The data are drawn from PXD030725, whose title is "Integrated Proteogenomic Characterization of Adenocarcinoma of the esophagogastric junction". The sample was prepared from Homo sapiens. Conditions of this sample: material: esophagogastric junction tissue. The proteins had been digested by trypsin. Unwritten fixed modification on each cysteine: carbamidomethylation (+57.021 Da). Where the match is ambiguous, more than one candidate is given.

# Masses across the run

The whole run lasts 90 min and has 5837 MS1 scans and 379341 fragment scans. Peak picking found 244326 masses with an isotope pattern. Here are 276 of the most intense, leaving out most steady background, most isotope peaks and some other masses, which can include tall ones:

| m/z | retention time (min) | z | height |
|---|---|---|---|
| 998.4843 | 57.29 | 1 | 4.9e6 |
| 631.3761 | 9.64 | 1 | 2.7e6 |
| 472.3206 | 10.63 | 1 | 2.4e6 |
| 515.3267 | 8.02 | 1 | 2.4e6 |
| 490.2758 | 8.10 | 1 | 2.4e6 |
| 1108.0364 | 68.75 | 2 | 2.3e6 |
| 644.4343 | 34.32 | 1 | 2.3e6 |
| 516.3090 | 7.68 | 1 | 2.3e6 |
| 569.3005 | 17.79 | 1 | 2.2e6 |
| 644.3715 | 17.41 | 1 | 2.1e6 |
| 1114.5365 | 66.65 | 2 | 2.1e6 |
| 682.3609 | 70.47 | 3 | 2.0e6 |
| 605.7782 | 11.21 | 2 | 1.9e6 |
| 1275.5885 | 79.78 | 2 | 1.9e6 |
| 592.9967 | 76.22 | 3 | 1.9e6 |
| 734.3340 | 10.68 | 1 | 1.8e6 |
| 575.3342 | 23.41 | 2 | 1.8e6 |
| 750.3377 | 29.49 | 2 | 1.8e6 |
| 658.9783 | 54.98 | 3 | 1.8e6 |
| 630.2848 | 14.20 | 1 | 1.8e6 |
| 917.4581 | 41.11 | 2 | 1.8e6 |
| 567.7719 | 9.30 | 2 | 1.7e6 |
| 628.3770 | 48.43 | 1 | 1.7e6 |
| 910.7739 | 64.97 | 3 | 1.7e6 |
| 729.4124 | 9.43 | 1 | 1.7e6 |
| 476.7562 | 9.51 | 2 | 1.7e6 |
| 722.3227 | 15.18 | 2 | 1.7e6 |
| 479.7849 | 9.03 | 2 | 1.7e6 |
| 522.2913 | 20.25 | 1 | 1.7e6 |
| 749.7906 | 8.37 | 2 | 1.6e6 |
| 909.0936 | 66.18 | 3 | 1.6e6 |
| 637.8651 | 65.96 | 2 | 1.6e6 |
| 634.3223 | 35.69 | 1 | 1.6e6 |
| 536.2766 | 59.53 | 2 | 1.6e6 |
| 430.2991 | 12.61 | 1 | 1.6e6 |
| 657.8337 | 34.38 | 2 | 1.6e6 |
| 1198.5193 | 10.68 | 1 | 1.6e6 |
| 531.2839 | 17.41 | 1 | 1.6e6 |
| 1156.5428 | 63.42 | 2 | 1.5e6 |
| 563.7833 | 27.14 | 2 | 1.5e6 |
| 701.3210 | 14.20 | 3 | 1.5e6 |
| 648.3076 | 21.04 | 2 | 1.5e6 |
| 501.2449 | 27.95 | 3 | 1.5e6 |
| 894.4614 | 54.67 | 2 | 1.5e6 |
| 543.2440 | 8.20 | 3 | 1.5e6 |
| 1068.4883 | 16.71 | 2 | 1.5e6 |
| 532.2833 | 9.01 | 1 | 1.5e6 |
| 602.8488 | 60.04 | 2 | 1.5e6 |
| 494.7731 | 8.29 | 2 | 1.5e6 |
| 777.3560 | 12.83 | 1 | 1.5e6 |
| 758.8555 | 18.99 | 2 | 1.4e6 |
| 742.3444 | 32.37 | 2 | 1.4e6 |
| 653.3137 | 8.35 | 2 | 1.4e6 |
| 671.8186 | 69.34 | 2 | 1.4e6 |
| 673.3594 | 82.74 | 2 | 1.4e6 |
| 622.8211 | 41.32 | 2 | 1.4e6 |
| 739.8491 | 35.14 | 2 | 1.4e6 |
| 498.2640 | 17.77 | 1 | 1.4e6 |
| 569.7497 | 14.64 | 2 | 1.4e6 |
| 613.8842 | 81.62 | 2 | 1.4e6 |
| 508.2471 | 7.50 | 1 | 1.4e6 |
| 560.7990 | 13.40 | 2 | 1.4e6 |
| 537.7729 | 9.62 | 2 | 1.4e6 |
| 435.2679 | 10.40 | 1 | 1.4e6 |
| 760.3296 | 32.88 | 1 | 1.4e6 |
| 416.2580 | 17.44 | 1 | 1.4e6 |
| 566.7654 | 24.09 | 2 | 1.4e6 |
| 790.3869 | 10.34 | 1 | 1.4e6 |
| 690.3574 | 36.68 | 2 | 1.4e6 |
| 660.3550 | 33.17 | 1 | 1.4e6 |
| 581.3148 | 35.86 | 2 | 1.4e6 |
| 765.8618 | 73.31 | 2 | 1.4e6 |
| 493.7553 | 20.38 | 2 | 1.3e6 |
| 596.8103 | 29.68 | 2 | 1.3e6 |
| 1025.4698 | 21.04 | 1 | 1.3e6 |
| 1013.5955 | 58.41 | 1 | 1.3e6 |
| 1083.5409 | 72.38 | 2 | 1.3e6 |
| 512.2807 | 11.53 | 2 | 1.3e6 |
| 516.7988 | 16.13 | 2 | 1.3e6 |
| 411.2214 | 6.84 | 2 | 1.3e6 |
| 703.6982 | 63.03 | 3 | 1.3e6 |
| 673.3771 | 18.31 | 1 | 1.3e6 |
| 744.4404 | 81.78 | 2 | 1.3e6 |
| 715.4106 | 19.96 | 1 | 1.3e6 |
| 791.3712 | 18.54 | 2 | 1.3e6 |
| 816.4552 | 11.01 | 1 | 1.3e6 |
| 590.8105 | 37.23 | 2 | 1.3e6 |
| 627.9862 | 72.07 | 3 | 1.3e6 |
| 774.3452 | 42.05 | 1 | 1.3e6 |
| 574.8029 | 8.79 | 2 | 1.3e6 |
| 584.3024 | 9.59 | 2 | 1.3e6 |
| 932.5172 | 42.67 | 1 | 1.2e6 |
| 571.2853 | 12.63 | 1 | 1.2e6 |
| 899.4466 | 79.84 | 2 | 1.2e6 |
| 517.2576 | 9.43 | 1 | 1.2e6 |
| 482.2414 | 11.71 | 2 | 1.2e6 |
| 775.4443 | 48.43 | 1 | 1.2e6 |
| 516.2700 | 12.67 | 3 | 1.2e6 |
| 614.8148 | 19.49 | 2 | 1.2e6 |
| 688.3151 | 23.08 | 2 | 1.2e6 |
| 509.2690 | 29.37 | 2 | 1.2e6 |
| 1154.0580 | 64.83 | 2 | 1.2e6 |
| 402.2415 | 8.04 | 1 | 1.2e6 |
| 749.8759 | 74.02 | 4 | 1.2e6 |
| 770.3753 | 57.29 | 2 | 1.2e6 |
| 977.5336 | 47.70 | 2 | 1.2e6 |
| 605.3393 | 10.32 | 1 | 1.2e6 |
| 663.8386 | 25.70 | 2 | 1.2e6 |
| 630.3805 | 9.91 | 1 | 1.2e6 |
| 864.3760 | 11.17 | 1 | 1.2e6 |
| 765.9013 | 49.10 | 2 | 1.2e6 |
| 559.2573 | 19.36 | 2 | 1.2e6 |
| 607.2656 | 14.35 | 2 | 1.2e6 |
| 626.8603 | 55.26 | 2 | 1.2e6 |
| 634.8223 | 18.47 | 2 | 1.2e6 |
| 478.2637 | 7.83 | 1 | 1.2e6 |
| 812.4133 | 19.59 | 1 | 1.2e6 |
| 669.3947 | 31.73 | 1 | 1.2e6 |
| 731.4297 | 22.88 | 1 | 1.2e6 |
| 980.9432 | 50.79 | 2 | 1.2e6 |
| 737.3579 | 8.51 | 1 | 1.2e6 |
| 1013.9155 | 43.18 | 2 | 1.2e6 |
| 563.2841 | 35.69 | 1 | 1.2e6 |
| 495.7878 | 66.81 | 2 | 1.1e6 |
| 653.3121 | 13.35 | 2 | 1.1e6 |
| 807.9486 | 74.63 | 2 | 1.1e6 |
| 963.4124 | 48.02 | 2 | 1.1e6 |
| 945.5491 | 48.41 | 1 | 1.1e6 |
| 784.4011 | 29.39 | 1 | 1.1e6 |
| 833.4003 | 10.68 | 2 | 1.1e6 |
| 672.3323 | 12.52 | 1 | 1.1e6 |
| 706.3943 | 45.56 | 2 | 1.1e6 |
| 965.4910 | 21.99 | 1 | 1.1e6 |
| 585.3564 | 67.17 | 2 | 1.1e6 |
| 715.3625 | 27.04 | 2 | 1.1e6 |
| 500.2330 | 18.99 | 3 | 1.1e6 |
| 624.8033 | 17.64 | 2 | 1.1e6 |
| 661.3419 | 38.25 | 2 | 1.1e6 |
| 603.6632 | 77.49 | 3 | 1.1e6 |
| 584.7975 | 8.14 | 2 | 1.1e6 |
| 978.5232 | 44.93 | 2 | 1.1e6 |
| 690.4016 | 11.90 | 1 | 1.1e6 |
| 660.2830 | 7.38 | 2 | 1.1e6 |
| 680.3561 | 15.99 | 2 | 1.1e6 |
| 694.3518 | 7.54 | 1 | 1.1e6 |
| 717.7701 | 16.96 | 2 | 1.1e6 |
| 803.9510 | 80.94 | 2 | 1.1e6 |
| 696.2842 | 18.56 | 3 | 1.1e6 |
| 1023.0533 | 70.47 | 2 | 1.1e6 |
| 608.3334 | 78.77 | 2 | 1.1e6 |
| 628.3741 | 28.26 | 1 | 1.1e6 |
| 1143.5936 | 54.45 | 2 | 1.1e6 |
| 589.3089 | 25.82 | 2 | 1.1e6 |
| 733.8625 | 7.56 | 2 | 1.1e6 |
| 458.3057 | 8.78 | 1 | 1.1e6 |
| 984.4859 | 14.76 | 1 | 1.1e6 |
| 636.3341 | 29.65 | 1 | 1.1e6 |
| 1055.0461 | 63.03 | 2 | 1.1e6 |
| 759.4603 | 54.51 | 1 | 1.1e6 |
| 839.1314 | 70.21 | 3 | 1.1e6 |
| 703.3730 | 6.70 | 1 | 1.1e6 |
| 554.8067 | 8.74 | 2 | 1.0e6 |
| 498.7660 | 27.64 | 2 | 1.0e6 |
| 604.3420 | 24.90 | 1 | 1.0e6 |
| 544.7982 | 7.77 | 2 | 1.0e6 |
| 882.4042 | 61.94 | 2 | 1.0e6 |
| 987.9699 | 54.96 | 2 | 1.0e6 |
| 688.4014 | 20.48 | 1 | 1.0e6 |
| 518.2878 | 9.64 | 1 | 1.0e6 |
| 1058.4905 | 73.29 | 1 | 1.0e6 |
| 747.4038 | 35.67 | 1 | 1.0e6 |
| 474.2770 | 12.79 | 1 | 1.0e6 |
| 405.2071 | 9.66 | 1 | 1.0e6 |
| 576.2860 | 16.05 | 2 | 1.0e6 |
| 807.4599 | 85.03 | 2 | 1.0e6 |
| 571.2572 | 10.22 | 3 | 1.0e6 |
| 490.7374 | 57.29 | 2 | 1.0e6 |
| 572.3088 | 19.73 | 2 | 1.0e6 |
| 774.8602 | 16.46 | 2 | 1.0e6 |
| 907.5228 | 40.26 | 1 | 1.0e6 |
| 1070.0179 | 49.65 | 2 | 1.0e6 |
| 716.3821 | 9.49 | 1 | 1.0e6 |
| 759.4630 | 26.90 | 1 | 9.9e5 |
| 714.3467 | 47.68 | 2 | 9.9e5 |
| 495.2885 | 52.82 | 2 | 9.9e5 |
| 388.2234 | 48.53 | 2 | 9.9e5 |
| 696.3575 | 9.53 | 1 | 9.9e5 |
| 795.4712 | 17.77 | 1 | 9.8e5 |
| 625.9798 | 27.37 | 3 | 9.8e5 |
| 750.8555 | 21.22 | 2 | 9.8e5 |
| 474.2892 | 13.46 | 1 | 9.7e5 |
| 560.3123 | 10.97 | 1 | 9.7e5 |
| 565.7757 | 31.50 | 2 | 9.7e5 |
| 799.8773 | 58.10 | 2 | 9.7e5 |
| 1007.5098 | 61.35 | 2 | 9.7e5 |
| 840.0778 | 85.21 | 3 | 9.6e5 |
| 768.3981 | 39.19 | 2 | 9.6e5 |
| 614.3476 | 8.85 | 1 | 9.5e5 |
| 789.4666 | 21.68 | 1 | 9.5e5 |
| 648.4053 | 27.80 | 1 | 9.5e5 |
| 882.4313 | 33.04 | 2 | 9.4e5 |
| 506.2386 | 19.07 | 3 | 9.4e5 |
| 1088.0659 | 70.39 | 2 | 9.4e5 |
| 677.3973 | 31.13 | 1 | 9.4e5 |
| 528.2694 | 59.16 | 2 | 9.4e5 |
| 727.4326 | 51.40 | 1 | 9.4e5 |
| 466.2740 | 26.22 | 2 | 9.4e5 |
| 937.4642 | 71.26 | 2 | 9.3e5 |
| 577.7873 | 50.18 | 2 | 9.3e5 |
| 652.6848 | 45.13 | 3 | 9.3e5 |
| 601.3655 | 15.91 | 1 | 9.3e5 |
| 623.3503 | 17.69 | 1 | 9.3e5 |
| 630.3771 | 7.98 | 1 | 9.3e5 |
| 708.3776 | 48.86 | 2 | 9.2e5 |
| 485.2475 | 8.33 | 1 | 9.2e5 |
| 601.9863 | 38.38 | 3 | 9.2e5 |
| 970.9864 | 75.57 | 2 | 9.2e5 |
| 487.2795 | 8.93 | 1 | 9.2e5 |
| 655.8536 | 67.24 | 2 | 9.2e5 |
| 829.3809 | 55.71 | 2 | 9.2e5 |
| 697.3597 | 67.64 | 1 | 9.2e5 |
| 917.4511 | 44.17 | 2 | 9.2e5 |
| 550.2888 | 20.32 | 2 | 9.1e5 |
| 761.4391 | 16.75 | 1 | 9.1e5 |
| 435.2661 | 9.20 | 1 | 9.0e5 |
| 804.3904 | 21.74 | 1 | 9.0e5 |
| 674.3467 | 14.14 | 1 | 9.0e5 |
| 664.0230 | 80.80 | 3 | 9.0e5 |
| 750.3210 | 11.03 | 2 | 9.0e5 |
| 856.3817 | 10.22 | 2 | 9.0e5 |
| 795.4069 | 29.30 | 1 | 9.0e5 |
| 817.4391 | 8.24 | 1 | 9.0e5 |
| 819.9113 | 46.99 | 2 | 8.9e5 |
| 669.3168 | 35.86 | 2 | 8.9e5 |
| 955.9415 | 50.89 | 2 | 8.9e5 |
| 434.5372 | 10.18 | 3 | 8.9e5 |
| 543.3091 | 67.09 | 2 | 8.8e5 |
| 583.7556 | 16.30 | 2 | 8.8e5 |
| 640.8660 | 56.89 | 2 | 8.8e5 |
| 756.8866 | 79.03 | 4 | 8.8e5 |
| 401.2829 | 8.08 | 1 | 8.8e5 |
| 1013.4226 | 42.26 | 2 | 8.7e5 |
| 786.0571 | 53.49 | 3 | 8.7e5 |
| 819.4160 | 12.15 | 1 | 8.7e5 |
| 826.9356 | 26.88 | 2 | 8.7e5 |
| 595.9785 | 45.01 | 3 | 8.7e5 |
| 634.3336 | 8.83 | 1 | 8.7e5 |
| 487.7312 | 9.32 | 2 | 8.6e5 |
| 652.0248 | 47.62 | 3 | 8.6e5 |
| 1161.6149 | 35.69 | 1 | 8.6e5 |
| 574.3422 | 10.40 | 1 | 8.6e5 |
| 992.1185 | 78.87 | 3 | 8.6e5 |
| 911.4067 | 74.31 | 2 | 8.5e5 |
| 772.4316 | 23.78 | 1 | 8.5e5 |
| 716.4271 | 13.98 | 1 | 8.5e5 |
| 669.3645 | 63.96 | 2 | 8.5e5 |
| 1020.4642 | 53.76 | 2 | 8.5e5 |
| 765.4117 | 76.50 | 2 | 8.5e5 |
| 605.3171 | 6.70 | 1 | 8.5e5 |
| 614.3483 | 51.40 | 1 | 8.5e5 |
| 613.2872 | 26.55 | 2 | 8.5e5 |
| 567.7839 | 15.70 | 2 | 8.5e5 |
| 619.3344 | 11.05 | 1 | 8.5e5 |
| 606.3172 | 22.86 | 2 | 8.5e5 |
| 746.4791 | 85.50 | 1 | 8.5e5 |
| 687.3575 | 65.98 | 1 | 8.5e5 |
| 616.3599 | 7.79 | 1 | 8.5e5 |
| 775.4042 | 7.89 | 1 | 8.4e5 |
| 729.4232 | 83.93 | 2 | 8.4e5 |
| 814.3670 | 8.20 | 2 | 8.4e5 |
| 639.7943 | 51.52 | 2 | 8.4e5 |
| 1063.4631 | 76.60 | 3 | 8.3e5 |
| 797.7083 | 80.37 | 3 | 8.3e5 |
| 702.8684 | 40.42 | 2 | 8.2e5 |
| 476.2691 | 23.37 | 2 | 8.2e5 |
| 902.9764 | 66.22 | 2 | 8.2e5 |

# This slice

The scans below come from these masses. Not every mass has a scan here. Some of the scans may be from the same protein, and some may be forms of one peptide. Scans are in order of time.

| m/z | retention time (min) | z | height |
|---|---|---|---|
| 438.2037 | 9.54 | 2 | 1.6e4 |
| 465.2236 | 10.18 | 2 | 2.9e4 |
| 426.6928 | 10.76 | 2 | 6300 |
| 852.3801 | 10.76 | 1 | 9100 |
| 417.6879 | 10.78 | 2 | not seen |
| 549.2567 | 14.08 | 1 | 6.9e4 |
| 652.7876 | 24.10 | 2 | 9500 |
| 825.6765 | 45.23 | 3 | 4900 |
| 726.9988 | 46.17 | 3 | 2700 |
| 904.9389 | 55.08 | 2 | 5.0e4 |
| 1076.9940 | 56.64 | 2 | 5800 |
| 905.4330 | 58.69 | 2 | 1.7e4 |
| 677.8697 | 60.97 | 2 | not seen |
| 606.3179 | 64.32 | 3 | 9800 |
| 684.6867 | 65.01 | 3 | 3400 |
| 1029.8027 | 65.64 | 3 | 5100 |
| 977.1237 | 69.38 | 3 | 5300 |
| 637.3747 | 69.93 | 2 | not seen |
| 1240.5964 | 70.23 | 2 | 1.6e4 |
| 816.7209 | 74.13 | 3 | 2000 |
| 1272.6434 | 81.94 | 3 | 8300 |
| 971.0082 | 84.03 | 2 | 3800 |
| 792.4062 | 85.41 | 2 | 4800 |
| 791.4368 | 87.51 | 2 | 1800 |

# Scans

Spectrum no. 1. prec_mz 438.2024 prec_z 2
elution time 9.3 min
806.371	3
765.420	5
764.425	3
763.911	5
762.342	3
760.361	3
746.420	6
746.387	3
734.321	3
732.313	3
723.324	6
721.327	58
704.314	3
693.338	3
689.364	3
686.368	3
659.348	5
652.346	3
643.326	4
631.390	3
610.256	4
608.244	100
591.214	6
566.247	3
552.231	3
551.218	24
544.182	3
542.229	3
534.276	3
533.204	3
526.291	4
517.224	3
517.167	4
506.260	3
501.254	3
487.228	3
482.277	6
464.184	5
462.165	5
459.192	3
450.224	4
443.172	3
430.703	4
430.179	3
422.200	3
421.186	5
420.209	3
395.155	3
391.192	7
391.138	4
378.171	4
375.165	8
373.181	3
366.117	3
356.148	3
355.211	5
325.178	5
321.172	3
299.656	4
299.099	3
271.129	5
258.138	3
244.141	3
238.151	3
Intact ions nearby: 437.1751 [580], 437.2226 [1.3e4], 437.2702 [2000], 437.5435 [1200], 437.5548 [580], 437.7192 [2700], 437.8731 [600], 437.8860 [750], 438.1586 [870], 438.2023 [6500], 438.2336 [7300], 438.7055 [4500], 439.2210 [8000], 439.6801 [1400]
Top hit: GPLGCSER
Confidence: secure, 99%
Close rivals: none
What each peak is: y5 at 608.244, y6 at 721.327, y4 at 551.218, y3 at 391.192, y5-NH3 at 591.214, y6-NH3 at 704.314, y3-H2O at 373.181, y4-H2O at 533.204

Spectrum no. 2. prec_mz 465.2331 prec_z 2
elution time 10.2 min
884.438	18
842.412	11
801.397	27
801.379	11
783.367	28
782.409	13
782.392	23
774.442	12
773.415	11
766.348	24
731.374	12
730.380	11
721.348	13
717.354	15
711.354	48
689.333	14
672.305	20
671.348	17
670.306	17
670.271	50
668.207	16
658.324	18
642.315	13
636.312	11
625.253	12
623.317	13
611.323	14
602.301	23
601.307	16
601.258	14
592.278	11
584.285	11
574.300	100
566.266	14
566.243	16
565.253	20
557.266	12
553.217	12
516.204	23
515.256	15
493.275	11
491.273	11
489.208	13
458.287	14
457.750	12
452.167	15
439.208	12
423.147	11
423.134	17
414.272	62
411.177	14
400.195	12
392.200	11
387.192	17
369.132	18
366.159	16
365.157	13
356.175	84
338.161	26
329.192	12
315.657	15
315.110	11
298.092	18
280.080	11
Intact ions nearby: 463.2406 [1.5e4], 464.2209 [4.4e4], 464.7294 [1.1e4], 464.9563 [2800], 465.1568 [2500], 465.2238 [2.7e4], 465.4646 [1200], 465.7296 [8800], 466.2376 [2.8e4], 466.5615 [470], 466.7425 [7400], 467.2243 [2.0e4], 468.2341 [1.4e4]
Top hit: FAHCPGIK
Confidence: secure, 99%
Close rivals: none
What each peak is: y5 at 574.300, b3 at 356.175, y4 at 414.272, b6 at 670.271, y6 at 711.354, b7 at 783.367, b3-H2O at 338.161, b4 at 516.204, y7 at 782.392, int. AHC at 369.132, y5-NH3 at 557.266, int. CPG at 315.110

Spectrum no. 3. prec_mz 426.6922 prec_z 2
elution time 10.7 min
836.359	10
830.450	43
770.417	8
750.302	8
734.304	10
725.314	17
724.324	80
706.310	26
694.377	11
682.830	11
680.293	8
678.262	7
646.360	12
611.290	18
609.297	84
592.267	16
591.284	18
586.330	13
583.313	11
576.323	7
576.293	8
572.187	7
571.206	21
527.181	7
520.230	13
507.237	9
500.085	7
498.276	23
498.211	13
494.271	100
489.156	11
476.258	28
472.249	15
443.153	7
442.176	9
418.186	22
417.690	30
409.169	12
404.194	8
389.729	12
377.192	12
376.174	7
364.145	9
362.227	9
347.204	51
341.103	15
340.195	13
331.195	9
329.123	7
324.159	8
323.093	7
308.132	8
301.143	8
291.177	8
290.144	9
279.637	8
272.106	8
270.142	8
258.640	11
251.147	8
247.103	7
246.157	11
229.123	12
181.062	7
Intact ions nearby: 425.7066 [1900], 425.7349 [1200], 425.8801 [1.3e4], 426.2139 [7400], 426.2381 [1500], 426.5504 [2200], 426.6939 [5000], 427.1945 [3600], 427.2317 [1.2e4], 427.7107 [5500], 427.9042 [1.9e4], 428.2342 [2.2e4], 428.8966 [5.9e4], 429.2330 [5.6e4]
Top hit: QDDFTAR
Confidence: secure, 99%
Close rivals: none
What each peak is: y4 at 494.271, y5 at 609.297, y6 at 724.324, y3 at 347.204, precursor-H2O²⁺ at 417.690, y4-H2O at 476.258, y6-H2O at 706.310, precursor-NH3²⁺ at 418.186, y5-H2O at 591.284, y5-NH3 at 592.267, b3-H2O at 341.103, b4-NH3 at 489.156, y2 at 246.157

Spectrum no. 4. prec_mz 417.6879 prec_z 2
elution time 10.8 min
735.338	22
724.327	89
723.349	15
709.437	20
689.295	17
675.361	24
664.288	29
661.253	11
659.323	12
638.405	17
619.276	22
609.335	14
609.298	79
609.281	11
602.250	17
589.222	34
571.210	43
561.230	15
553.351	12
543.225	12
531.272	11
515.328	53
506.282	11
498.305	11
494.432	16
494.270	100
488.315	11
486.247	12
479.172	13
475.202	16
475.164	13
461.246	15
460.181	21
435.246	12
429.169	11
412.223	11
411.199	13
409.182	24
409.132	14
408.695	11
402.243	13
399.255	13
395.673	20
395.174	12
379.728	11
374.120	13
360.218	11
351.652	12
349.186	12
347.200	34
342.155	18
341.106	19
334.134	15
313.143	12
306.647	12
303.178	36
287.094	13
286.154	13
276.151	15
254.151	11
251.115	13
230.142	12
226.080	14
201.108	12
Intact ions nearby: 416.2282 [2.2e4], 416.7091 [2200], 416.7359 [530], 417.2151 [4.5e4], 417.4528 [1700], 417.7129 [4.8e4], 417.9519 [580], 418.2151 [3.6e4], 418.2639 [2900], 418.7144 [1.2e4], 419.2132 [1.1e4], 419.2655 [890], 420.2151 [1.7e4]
Against scan 3, the neutral mass is about 18.01 Da lighter. The peaks in common include scan 3's y3, y4 and y5.
Top hit: QD(-18.01)DFTAR
Confidence: uncertain, 55%
Close rivals: none
What each peak is: y4 at 494.270, y5 at 609.298, b5-H2O at 571.210, b5 at 589.222, y3 at 347.200, b3 at 341.106, a5 at 561.230, b2 at 226.080

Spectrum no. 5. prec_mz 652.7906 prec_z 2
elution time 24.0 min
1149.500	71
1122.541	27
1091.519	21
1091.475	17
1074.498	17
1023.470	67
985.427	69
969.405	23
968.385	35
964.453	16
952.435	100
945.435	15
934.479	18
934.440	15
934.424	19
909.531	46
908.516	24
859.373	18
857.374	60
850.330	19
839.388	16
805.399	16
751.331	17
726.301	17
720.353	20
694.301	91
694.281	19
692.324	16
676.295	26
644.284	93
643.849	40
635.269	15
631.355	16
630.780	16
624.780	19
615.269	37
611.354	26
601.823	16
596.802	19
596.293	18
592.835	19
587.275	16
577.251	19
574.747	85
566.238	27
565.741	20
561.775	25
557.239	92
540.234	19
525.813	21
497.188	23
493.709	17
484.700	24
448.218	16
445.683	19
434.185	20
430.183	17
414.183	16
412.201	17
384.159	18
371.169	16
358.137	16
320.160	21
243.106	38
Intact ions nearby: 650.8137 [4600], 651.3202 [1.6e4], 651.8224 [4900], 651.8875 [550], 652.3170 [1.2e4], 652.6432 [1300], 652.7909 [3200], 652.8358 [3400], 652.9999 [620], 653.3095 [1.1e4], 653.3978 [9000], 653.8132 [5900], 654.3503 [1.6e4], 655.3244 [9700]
Top hit: GVYQYHWQSH
Confidence: secure, 99%
Close rivals: none
What each peak is: precursor-NH3²⁺ at 644.284, y4 at 557.239, y5 at 694.301, y8²⁺ at 574.747, b9 at 1149.500, y7 at 985.427, y6 at 857.374, y2 at 243.106, y9-H2O²⁺ at 615.269, y7-NH3 at 968.385, y8-NH3²⁺ at 566.238, y5-H2O at 676.295, y7-NH3²⁺ at 484.700, b3 at 320.160, y8-H2O²⁺ at 565.741, b7 at 934.424, b4 at 448.218, y3 at 371.169

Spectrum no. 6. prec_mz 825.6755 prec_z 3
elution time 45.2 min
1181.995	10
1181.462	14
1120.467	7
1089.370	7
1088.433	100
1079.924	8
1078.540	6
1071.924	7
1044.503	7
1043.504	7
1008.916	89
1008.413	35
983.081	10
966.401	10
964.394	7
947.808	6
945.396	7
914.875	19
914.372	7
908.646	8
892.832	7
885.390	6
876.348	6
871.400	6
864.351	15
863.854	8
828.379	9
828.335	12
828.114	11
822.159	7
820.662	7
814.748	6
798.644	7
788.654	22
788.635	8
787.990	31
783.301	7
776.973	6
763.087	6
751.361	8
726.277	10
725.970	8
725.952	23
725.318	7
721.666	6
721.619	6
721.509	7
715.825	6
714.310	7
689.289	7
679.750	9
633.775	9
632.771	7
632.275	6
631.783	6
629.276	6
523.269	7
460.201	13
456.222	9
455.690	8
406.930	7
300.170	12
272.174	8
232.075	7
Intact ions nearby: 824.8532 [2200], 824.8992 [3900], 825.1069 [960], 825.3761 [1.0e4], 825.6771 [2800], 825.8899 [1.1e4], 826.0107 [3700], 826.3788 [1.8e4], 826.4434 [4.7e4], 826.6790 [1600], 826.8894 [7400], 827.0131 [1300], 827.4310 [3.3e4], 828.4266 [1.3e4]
Top hit: LWCSTTADYDRDHEWGFCR
Confidence: secure, 99%
Close rivals: none
What each peak is: y17²⁺ at 1088.433, y16²⁺ at 1008.413, y17³⁺ at 725.952, y13²⁺ isotope at 864.351, y18²⁺ at 1181.462, b3 at 460.201, b2 at 300.170, y12²⁺ at 828.335, y17-NH3²⁺ at 1079.924, a2 at 272.174, y13²⁺ at 863.854, y10²⁺ at 689.289, y5 at 725.318, y14²⁺ at 914.372, y9²⁺ at 631.783

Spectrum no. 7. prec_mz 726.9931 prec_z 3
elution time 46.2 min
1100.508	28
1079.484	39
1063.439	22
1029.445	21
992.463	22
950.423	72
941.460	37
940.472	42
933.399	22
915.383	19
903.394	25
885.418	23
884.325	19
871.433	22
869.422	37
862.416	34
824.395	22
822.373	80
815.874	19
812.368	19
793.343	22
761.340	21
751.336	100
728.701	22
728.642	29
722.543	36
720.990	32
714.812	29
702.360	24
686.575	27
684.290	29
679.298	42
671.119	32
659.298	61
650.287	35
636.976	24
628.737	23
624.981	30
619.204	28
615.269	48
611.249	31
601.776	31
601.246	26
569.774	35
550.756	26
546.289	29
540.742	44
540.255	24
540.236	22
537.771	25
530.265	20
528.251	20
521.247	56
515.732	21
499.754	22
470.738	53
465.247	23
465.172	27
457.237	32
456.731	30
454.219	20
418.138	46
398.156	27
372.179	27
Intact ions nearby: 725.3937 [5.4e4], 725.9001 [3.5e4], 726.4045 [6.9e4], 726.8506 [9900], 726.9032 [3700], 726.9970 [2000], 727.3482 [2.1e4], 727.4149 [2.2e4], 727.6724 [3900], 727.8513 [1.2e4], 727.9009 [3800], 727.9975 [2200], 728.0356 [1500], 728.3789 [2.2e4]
Top hit: FSWHTPLACEQATECSVR
Confidence: secure, 99%
Close rivals: none
What each peak is: y6 at 751.336, y7 at 822.373, y8 at 950.423, b5 at 659.298, y4 at 521.247, b8²⁺ at 470.738, b10²⁺ at 615.269, int. CEQ at 418.138, b11²⁺ at 679.298, b8 at 940.472, y9 at 1079.484, b7 at 869.422, y5 at 650.287, precursor-H2O³⁺ at 720.990, y10-H2O²⁺ at 611.249, b12²⁺ at 714.812, b9 at 1100.508, b9²⁺ at 550.756, y8-NH3 at 933.399, y9²⁺ at 540.236

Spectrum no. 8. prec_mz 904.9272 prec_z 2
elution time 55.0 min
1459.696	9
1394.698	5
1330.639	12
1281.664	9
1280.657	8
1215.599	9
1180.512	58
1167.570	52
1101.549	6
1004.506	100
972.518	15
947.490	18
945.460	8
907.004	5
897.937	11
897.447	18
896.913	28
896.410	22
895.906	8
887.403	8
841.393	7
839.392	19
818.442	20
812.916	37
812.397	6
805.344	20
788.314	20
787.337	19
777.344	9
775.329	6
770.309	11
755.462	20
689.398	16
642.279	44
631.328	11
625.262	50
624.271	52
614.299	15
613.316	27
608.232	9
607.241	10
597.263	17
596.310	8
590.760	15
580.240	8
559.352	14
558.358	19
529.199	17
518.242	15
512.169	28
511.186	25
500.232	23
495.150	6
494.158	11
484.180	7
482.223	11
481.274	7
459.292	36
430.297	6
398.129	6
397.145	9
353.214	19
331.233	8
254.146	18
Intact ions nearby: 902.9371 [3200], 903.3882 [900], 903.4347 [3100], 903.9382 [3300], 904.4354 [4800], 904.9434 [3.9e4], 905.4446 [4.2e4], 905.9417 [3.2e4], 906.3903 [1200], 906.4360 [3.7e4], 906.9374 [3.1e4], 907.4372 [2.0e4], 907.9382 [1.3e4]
Top hit: EGGGNNLYGEEMVQALK
Confidence: secure, 99%
Close rivals: none
What each peak is: y9 at 1004.506, b7-H2O at 624.271, y10 at 1167.570, b7-NH3 at 625.262, b7 at 642.279, y4 at 459.292, precursor-NH3²⁺ isotope at 896.913, b6-NH3 at 512.169, b6-H2O at 511.186, precursor-NH3²⁺ at 896.410, b8 at 805.344, y7 at 818.442, b8-NH3 at 788.314, y5 at 558.358, b8-H2O at 787.337, y8 at 947.490, b6 at 529.199, y6 at 689.398, y11 isotope at 1281.664, b5-H2O at 397.145, y11 at 1280.657, y3 at 331.233, b5-NH3 at 398.129, y12 at 1394.698

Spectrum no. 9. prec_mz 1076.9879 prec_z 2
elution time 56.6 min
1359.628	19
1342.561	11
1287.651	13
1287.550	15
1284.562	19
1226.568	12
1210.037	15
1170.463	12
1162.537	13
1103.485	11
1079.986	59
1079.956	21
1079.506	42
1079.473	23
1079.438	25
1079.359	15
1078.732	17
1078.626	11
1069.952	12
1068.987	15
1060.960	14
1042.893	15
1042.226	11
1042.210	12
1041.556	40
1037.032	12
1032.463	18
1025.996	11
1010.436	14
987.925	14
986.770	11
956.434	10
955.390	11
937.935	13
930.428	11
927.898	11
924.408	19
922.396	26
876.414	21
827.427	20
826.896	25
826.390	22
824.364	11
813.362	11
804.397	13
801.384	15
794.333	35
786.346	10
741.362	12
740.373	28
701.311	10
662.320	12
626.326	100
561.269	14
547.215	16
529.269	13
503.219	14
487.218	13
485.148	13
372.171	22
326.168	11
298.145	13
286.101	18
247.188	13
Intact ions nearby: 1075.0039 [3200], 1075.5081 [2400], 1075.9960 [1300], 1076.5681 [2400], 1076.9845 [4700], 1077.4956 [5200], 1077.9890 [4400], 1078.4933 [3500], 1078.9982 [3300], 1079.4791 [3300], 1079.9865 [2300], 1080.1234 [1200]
Top hit: EIEMYQGAAQYENPPHIY
Confidence: secure, 99%
Close rivals: none
What each peak is: y5 at 626.326, b6 at 794.333, y6 at 740.373, b8 at 922.396, b3 at 372.171, b11 at 1284.562, y12 at 1359.628, y8 at 1032.463, b4 at 503.219, y4 at 529.269, b10-H2O at 1103.485

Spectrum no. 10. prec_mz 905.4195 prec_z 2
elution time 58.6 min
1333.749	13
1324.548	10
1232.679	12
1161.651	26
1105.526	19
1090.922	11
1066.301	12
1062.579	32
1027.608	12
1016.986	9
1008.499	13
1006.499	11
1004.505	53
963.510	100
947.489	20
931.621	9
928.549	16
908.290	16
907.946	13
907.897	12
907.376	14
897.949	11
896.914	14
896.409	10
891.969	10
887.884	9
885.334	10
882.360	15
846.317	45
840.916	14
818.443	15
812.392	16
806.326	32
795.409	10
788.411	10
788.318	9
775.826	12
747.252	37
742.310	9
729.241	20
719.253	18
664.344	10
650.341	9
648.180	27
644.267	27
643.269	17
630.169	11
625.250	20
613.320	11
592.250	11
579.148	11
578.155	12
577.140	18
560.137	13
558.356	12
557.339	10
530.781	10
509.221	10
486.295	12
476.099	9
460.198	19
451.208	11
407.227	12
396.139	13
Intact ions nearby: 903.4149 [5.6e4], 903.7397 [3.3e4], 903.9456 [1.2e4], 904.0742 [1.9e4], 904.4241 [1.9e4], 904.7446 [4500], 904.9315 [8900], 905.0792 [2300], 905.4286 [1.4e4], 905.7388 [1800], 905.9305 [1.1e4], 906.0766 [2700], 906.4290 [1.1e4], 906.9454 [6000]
Compared with scan 8, the neutral mass is about 0.98 Da heavier. The peaks in common include that scan's y5, y7, y8 and y9. Shifted by that mass: scan 8's b7 to 643.269, b8 to 806.326.
Top hit: EGGGN(+0.98)NLYGEEMVQALK
Confidence: uncertain, 50%
Close rivals: EGGGNN(+0.98)LYGEEMVQALK (outside chance, 35%)
What each peak is for the leading candidate: y9 at 1004.505, b9-NH3 at 846.317, b8 at 806.326, y8 at 947.489, b7-H2O at 625.250, b7 at 643.269, y15²⁺ at 812.392, y7 at 818.443, precursor-NH3²⁺ at 896.914, y5 at 558.356, precursor-H2O²⁺ at 896.409, b8-H2O at 788.318

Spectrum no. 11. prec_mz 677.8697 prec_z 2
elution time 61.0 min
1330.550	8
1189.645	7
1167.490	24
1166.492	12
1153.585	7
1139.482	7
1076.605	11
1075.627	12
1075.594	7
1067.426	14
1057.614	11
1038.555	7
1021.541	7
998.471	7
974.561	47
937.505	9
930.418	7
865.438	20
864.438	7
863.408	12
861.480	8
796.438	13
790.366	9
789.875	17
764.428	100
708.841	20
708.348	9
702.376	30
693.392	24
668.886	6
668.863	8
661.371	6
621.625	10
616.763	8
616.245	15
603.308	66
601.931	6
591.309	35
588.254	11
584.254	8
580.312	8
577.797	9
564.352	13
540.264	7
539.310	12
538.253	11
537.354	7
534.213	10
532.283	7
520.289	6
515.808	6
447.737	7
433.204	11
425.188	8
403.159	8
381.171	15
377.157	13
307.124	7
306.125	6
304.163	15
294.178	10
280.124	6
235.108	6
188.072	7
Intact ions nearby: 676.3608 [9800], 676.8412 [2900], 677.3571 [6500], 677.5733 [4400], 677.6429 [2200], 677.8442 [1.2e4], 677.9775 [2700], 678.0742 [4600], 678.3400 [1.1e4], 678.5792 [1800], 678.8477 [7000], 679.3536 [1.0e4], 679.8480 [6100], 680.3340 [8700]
Top hit: LLISHEAPLTGGF
Confidence: secure, 99%
Close rivals: none
What each peak is: b7 at 764.428, b9 at 974.561, y6 at 591.309, b6 at 693.392, y4 at 381.171, b5 at 564.352, b10 at 1075.627, b10-H2O at 1057.614, precursor-H2O²⁺ at 668.863, b8 at 861.480, b12 at 1189.645, y3 at 280.124

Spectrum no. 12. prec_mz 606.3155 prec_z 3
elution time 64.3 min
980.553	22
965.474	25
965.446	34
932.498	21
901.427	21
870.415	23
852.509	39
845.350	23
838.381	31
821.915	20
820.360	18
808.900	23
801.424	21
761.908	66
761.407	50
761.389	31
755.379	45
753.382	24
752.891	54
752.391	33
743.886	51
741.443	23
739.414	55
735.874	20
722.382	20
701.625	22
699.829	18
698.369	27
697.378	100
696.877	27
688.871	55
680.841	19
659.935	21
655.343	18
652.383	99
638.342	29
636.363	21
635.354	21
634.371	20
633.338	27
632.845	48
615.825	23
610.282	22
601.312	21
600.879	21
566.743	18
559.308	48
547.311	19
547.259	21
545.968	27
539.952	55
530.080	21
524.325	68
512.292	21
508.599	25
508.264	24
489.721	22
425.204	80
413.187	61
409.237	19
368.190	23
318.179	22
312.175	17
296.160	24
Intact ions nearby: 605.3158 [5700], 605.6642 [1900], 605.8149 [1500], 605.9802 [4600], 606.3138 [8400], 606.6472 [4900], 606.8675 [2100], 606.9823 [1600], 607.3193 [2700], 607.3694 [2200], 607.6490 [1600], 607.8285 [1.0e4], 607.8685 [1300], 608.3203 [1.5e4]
Top hit: (-17.03)-QALEQFHQLSQVLHR
Confidence: secure, 99%
Close rivals: none
What each peak is: y5 at 652.383, b4 at 425.204, y4 at 524.325, y12²⁺ isotope at 761.908, int. QFH at 413.187, y6 at 739.414, y12-NH3²⁺ at 752.891, y12²⁺ at 761.407, y10²⁺ at 632.845, y9²⁺ at 559.308, y7 at 852.509, b8 at 965.446, y12-H2O²⁺ at 752.391, y11²⁺ at 696.877, b3 at 296.160, b13²⁺ at 753.382, y5-NH3²⁺ at 318.179, y8 at 980.553, y5-NH3 at 635.354, b14²⁺ at 821.915, y6-NH3 at 722.382, b7-NH3 at 820.360, y2 at 312.175

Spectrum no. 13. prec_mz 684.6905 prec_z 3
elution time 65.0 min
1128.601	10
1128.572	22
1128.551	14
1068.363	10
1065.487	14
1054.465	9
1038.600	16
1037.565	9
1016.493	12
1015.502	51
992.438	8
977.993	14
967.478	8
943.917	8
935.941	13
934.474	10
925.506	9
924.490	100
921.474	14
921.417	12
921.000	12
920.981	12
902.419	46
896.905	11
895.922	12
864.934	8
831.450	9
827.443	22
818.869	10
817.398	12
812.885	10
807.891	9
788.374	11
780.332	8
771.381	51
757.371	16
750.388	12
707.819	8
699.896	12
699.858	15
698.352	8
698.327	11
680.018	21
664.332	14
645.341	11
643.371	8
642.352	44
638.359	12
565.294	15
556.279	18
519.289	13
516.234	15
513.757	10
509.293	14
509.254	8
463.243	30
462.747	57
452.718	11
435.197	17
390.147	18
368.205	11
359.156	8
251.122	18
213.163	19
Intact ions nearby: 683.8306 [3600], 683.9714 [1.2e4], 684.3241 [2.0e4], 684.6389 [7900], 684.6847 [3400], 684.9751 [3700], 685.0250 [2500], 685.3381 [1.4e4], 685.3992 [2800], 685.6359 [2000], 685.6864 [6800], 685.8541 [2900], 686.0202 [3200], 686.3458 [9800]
Top hit: SRPGMLEMLLPGQPEAVAR
Confidence: probable, 90%
Close rivals: none
What each peak is: y9 at 924.490, y9²⁺ at 462.747, b9 at 1015.502, b7 at 771.381, b8 at 902.419, y8 at 827.443, b10-NH3²⁺ at 556.279, y10²⁺ at 519.289, b10 at 1128.601, y10 at 1037.565

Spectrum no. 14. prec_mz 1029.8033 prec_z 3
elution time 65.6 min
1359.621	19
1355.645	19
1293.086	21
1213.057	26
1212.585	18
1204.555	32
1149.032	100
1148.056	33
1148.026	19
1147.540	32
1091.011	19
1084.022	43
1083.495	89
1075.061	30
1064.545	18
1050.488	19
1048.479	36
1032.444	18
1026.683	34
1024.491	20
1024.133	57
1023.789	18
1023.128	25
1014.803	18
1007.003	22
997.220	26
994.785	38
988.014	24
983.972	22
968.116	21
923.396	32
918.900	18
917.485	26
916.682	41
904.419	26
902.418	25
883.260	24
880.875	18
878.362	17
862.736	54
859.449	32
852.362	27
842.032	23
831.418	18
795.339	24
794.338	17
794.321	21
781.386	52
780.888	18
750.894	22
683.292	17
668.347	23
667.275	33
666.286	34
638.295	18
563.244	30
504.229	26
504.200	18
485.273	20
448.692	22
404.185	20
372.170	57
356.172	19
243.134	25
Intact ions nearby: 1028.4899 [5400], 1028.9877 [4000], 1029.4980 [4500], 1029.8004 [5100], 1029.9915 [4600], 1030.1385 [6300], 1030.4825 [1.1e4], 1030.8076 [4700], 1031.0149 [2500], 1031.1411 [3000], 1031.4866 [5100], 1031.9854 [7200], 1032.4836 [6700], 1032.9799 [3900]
Top hit: EIEMYQGAAQYENPPHIYALADNMYR
Confidence: probable, 90%
Close rivals: none
What each peak is: y18²⁺ at 1083.495, b3 at 372.170, precursor-NH3³⁺ at 1024.133, b5 at 666.286, y20²⁺ at 1147.540, b2 at 243.134, y15²⁺ at 902.418, y16²⁺ at 983.972, y22²⁺ at 1293.086, precursor-H2O³⁺ at 1023.789, y10-NH3 at 1212.585, y13²⁺ at 780.888, b6 at 794.338

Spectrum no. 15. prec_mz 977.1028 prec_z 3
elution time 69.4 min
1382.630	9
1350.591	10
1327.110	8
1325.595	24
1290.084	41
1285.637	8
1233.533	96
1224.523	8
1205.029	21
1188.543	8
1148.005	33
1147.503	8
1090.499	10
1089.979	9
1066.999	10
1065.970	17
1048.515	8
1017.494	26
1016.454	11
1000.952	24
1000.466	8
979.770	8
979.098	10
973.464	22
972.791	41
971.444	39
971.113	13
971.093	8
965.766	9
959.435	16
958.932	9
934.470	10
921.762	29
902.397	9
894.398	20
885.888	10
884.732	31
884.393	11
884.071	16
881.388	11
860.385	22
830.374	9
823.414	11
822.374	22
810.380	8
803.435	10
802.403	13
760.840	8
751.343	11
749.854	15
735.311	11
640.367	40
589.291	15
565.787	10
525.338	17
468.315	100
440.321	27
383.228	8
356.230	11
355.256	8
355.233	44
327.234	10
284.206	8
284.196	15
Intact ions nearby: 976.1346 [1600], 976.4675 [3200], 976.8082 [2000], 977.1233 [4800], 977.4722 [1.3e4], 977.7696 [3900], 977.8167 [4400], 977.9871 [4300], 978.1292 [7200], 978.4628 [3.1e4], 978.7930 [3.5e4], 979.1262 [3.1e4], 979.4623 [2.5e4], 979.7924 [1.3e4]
Top hit: QTCTLFFSWHTPLACEQATECSVR
Confidence: probable, 90%
Close rivals: none
What each peak is: precursor-H2O³⁺ isotope at 971.444, y7 at 822.374, b20²⁺ at 1205.029, precursor-H2O³⁺ at 971.113, b7-NH3 at 881.388, b6 at 751.343, y17²⁺ at 1016.454, y22²⁺ at 1350.591, b18²⁺ at 1089.979, b13²⁺ at 810.380, y13²⁺ at 760.840

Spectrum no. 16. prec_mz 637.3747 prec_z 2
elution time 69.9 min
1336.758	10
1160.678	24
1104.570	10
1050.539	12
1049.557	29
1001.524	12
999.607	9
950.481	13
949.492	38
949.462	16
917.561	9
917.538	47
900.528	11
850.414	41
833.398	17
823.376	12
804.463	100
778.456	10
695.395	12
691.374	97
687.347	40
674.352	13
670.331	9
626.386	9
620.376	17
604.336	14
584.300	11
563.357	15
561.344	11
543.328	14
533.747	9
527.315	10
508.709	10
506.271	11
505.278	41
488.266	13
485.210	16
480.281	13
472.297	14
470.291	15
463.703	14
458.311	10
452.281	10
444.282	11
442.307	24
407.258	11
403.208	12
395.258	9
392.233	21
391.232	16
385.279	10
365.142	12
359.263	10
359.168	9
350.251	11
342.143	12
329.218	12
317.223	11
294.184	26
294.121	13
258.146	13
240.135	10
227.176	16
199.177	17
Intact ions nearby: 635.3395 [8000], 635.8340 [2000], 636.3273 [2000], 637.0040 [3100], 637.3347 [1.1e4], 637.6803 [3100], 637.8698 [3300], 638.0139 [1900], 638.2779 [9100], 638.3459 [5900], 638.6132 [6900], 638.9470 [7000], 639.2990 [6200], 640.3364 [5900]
Top hit: IGSVLISVNPFK
Confidence: secure, 99%
Close rivals: none
What each peak is: y7 at 804.463, y6 at 691.374, y8 at 917.538, y4 at 505.278, y2 at 294.184, y11 at 1160.678, y3 at 391.232, b5 at 470.291, y10-H2O²⁺ at 543.328, y5 at 604.336, y6-NH3 at 674.352, b3 at 258.146, y8-NH3 at 900.528, b3-H2O at 240.135, b5-H2O at 452.281, int. NPF at 359.168

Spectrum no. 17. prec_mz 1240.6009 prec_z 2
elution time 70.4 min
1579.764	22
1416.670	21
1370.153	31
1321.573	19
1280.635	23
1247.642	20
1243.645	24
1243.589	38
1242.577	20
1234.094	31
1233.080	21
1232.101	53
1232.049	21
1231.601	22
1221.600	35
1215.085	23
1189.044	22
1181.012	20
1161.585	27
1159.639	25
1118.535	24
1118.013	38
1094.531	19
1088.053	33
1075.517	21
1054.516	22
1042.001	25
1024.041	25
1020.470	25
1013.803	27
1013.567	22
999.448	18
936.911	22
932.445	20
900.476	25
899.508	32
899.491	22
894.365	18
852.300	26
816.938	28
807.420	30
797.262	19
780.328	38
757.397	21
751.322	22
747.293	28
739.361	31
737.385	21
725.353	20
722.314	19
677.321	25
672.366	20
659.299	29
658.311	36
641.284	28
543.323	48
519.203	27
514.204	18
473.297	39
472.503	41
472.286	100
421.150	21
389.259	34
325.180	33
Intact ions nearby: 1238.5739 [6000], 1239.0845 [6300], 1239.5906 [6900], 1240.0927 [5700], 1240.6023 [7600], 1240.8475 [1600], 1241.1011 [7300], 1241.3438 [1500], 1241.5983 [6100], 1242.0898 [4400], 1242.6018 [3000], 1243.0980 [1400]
Top hit: ASEISSTVQEECFLNLEAPISR
Confidence: favoured, 80%
Close rivals: none
What each peak is: y4 at 472.286, precursor-H2O²⁺ isotope at 1232.101, y5 at 543.323, y10 at 1159.639, precursor-H2O²⁺ at 1231.601, y8 at 899.491, y6 at 672.366

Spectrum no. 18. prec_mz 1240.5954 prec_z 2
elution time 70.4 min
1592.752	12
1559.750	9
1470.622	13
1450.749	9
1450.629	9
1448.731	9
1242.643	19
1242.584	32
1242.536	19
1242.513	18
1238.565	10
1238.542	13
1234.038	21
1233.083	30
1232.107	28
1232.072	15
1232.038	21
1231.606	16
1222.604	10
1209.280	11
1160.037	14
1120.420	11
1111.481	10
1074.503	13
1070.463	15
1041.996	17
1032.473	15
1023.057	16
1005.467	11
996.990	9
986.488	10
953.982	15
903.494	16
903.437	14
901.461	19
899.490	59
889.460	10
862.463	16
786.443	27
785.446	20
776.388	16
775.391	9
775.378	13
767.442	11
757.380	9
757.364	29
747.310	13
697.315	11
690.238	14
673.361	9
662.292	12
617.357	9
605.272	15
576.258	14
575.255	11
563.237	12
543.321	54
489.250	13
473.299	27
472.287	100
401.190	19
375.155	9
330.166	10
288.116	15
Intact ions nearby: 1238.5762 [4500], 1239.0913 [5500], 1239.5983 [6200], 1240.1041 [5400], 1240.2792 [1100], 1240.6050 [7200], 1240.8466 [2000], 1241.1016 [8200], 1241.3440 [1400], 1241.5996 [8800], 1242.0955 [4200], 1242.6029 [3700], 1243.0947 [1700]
Top hit: ASEISSTVQEECFLNLEAPISR
Confidence: probable, 90%
Close rivals: none
What each peak is: y4 at 472.287, y8 at 899.490, y5 at 543.321, precursor-H2O²⁺ isotope at 1232.107, y7 at 785.446, precursor-H2O²⁺ at 1231.606, b10 at 1032.473, precursor-NH3²⁺ at 1232.072, b3 at 288.116, b9 at 903.437, b8 at 775.378, b6 at 575.255, y7-H2O at 767.442, int. SEI at 330.166, y12 at 1448.731, b13-H2O at 1450.629, b8-H2O at 757.380, y17²⁺ at 996.990, y13-H2O at 1559.750

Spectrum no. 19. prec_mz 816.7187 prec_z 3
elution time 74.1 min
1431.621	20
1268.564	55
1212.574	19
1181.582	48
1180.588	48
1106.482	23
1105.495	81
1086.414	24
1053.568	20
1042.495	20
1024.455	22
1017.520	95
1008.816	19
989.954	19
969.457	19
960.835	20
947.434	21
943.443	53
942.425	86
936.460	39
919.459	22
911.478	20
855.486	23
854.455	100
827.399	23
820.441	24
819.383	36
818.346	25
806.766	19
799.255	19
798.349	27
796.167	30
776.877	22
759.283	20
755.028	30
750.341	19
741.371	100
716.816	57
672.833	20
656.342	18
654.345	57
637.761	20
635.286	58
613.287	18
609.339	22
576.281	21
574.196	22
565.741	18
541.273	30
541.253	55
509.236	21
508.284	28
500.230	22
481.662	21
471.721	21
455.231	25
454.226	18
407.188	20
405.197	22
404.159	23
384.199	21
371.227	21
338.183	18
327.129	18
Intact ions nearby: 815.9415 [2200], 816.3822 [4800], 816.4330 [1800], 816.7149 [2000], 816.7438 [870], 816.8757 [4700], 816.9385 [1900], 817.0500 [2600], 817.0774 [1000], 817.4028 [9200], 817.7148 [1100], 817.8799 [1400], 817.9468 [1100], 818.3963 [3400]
Top hit: HSLGITSMDYYYYLSLSGSYK
Confidence: secure, 99%
Close rivals: none
What each peak is: y7 at 741.371, y8 at 854.455, y9 at 1017.520, b9 at 942.425, b10 at 1105.495, y6 at 654.345, y5 at 541.253, b11 at 1268.564, y10 isotope at 1181.582, y10 at 1180.588, b5 at 508.284, b8 at 827.399, b8-H2O²⁺ at 405.197, b6 at 609.339, int. SLGI at 371.227, b9²⁺ at 471.721, b12 at 1431.621, b3 at 338.183, y4 at 454.226

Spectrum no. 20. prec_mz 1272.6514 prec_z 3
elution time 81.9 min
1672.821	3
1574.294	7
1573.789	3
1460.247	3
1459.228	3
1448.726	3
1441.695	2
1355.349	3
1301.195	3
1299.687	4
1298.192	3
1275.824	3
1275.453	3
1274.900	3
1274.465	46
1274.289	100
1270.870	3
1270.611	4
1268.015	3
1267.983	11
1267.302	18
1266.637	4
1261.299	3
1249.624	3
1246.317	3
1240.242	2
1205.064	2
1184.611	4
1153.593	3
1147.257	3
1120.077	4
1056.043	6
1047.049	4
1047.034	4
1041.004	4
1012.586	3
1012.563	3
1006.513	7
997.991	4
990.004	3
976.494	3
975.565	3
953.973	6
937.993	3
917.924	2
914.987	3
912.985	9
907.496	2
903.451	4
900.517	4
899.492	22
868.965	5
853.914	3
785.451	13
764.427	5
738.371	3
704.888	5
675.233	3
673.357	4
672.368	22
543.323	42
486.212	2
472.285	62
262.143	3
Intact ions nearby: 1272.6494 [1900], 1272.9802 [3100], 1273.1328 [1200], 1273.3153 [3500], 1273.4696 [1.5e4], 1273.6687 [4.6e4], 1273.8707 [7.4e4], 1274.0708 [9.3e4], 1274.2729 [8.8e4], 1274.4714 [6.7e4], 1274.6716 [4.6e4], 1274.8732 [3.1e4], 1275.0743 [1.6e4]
Compared with scan 18, this peptide measures about 1335.76 Da heavier. The peaks in common include that scan's y4, y5, y7, y8 and y12.
Top hit: LLISHEAPLTGGFASEISSTVQEECFLNLEAPISR
Confidence: probable, 90%
Close rivals: none
What each peak is: y4 at 472.285, y5 at 543.323, y8 at 899.492, y6 at 672.368, y7 at 785.451, b20²⁺ at 1006.513, b21²⁺ at 1056.043, b17²⁺ at 868.965, b7 at 764.427, b22²⁺ at 1120.077, b23²⁺ at 1184.611, b21-H2O²⁺ at 1047.049, precursor-H2O³⁺ at 1266.637, y9 at 1012.586, y12 at 1448.726, b27²⁺ at 1459.228, b31²⁺ at 1672.821, y21²⁺ at 1205.064

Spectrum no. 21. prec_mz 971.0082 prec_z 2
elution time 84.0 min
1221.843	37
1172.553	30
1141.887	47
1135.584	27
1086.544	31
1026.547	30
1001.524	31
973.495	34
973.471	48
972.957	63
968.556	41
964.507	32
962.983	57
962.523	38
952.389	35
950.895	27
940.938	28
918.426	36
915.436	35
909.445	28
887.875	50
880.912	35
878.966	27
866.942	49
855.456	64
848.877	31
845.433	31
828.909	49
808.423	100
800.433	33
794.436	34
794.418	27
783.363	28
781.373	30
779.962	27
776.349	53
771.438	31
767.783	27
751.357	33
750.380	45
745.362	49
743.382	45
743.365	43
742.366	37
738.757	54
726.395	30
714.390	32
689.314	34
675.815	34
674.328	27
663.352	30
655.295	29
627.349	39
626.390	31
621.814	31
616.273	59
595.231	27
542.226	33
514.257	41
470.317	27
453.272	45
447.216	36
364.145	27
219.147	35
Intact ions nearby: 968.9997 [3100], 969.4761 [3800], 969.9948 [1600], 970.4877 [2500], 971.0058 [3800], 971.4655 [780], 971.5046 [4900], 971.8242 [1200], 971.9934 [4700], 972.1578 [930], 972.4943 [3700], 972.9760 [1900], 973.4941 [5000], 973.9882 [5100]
Top hit: VLDPSMVILEVACEPIR
Confidence: probable, 90%
Close rivals: none
What each peak is: b8 at 855.456, y6 at 745.362, y8 at 973.471, y13-NH3²⁺ at 750.380, b9 at 968.556, b7 at 742.366, y9 at 1086.544, y5 at 674.328

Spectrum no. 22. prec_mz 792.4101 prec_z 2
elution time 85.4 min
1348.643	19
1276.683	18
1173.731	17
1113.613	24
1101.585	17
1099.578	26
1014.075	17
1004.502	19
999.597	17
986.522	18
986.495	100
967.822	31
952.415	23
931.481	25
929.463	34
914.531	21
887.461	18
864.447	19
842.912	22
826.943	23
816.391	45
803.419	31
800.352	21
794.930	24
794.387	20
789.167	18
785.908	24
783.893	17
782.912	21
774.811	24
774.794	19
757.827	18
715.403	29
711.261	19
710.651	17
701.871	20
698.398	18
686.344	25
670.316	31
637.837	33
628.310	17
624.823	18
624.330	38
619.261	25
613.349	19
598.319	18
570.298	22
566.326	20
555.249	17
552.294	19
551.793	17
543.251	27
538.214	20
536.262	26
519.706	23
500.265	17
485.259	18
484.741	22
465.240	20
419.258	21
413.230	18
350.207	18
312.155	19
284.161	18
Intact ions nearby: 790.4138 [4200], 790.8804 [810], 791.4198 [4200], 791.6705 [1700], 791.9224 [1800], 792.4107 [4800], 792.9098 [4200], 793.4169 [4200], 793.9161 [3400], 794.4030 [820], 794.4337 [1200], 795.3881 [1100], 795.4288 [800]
Top hit: VVQCISELGIFGVY
Confidence: favoured, 65%
Close rivals: none
What each peak is: b9 at 986.495, b7 at 816.391, b8 at 929.463, b6-NH3 at 670.316, b10 at 1099.578, y5 at 598.319, precursor-NH3²⁺ at 783.893

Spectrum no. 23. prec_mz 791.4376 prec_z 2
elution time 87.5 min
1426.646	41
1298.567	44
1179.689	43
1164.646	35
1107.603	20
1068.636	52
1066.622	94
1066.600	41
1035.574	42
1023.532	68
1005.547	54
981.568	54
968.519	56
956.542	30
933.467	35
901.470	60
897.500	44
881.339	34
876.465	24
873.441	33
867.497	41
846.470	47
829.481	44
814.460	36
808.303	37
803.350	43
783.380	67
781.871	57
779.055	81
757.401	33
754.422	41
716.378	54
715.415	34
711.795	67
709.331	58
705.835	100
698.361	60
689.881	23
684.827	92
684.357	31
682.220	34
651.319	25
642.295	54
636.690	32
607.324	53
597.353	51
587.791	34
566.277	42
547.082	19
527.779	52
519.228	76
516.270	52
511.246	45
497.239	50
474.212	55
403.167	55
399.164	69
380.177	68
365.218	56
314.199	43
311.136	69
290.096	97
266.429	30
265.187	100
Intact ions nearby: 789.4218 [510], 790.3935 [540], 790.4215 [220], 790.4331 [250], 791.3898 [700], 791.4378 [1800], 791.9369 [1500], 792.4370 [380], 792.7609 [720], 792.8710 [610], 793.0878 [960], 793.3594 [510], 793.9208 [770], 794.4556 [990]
Top hit: SSDIISLLVSIYGSK
Confidence: probable, 90%
Close rivals: none
What each peak is: b3 at 290.096, y10 at 1066.622, b7-H2O at 698.361, b7 at 716.378, b5 at 516.270, b8 at 829.481, y11 at 1179.689

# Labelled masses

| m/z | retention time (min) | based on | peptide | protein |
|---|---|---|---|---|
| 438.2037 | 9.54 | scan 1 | GPLGCSER | IGF2R |
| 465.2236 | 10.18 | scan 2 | FAHCPGIK | BCKDHB |
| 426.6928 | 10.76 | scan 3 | QDDFTAR | GSS |
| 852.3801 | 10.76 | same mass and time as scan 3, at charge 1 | QDDFTAR | GSS |
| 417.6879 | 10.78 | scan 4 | QD(-18.01)DFTAR (uncertain) | GSS, if the peptide is right |
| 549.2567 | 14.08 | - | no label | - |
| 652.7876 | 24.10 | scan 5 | GVYQYHWQSH | MYO1E |
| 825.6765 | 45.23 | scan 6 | LWCSTTADYDRDHEWGFCR | IGF2R |
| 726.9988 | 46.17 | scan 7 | FSWHTPLACEQATECSVR | IGF2R |
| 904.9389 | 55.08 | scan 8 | EGGGNNLYGEEMVQALK | GSS |
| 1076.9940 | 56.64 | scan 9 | EIEMYQGAAQYENPPHIY | MYO1E |
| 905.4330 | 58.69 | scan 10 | EGGGN(+0.98)NLYGEEMVQALK (site uncertain) | GSS |
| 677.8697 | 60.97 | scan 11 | LLISHEAPLTGGF | BCKDHB |
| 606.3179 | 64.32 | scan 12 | (-17.03)-QALEQFHQLSQVLHR | ANAPC2 |
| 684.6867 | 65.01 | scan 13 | SRPGMLEMLLPGQPEAVAR | GSS |
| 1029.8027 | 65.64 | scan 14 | EIEMYQGAAQYENPPHIYALADNMYR | MYO1E |
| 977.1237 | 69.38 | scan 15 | QTCTLFFSWHTPLACEQATECSVR | IGF2R |
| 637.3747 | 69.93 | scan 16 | IGSVLISVNPFK | MYO1E (or a close relative) |
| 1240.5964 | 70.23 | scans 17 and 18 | ASEISSTVQEECFLNLEAPISR | BCKDHB |
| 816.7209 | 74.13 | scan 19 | HSLGITSMDYYYYLSLSGSYK | MYO1E |
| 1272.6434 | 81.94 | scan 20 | LLISHEAPLTGGFASEISSTVQEECFLNLEAPISR | BCKDHB |
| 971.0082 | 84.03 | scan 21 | VLDPSMVILEVACEPIR | ANAPC2 |
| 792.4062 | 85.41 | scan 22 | VVQCISELGIFGVY (uncertain) | GSS, if the peptide is right |
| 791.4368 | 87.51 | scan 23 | SSDIISLLVSIYGSK | ANAPC2 |

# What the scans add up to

- Scans 1, 6, 7 and 15: 4 peptides of Cation-independent mannose-6-phosphate receptor (IGF2R, P11717). These scans cover residues 1632-1655, 1925-1943 and 2035-2042 of its 2491 residues.
- Scans 2, 11, 18 and 20: 4 peptides of 2-oxoisovalerate dehydrogenase subunit beta, mitochondrial (BCKDHB, P21953). These scans cover residues 204-211 and 325-359 of its 392 residues. Scan 17 may belong here too.
- Scans 3, 8, 10 and 13: 3 peptides of Glutathione synthetase (GSS, P48637). These scans cover residues 96-102, 312-330 and 368-384 of its 474 residues. Scans 4 and 22 may belong here too.
- Scans 5, 9, 14, 16 and 19: 5 peptides of Unconventional myosin-Ie (MYO1E, Q12965). These scans cover residues 5-14, 52-63, 72-97 and 225-245 of its 1108 residues. 1 of the peptides could also come from a close relative.
- Scans 12, 21 and 23: 3 peptides of Anaphase-promoting complex subunit 2 (ANAPC2, Q9UJX6). These scans cover residues 235-249, 409-425 and 498-512 of its 822 residues.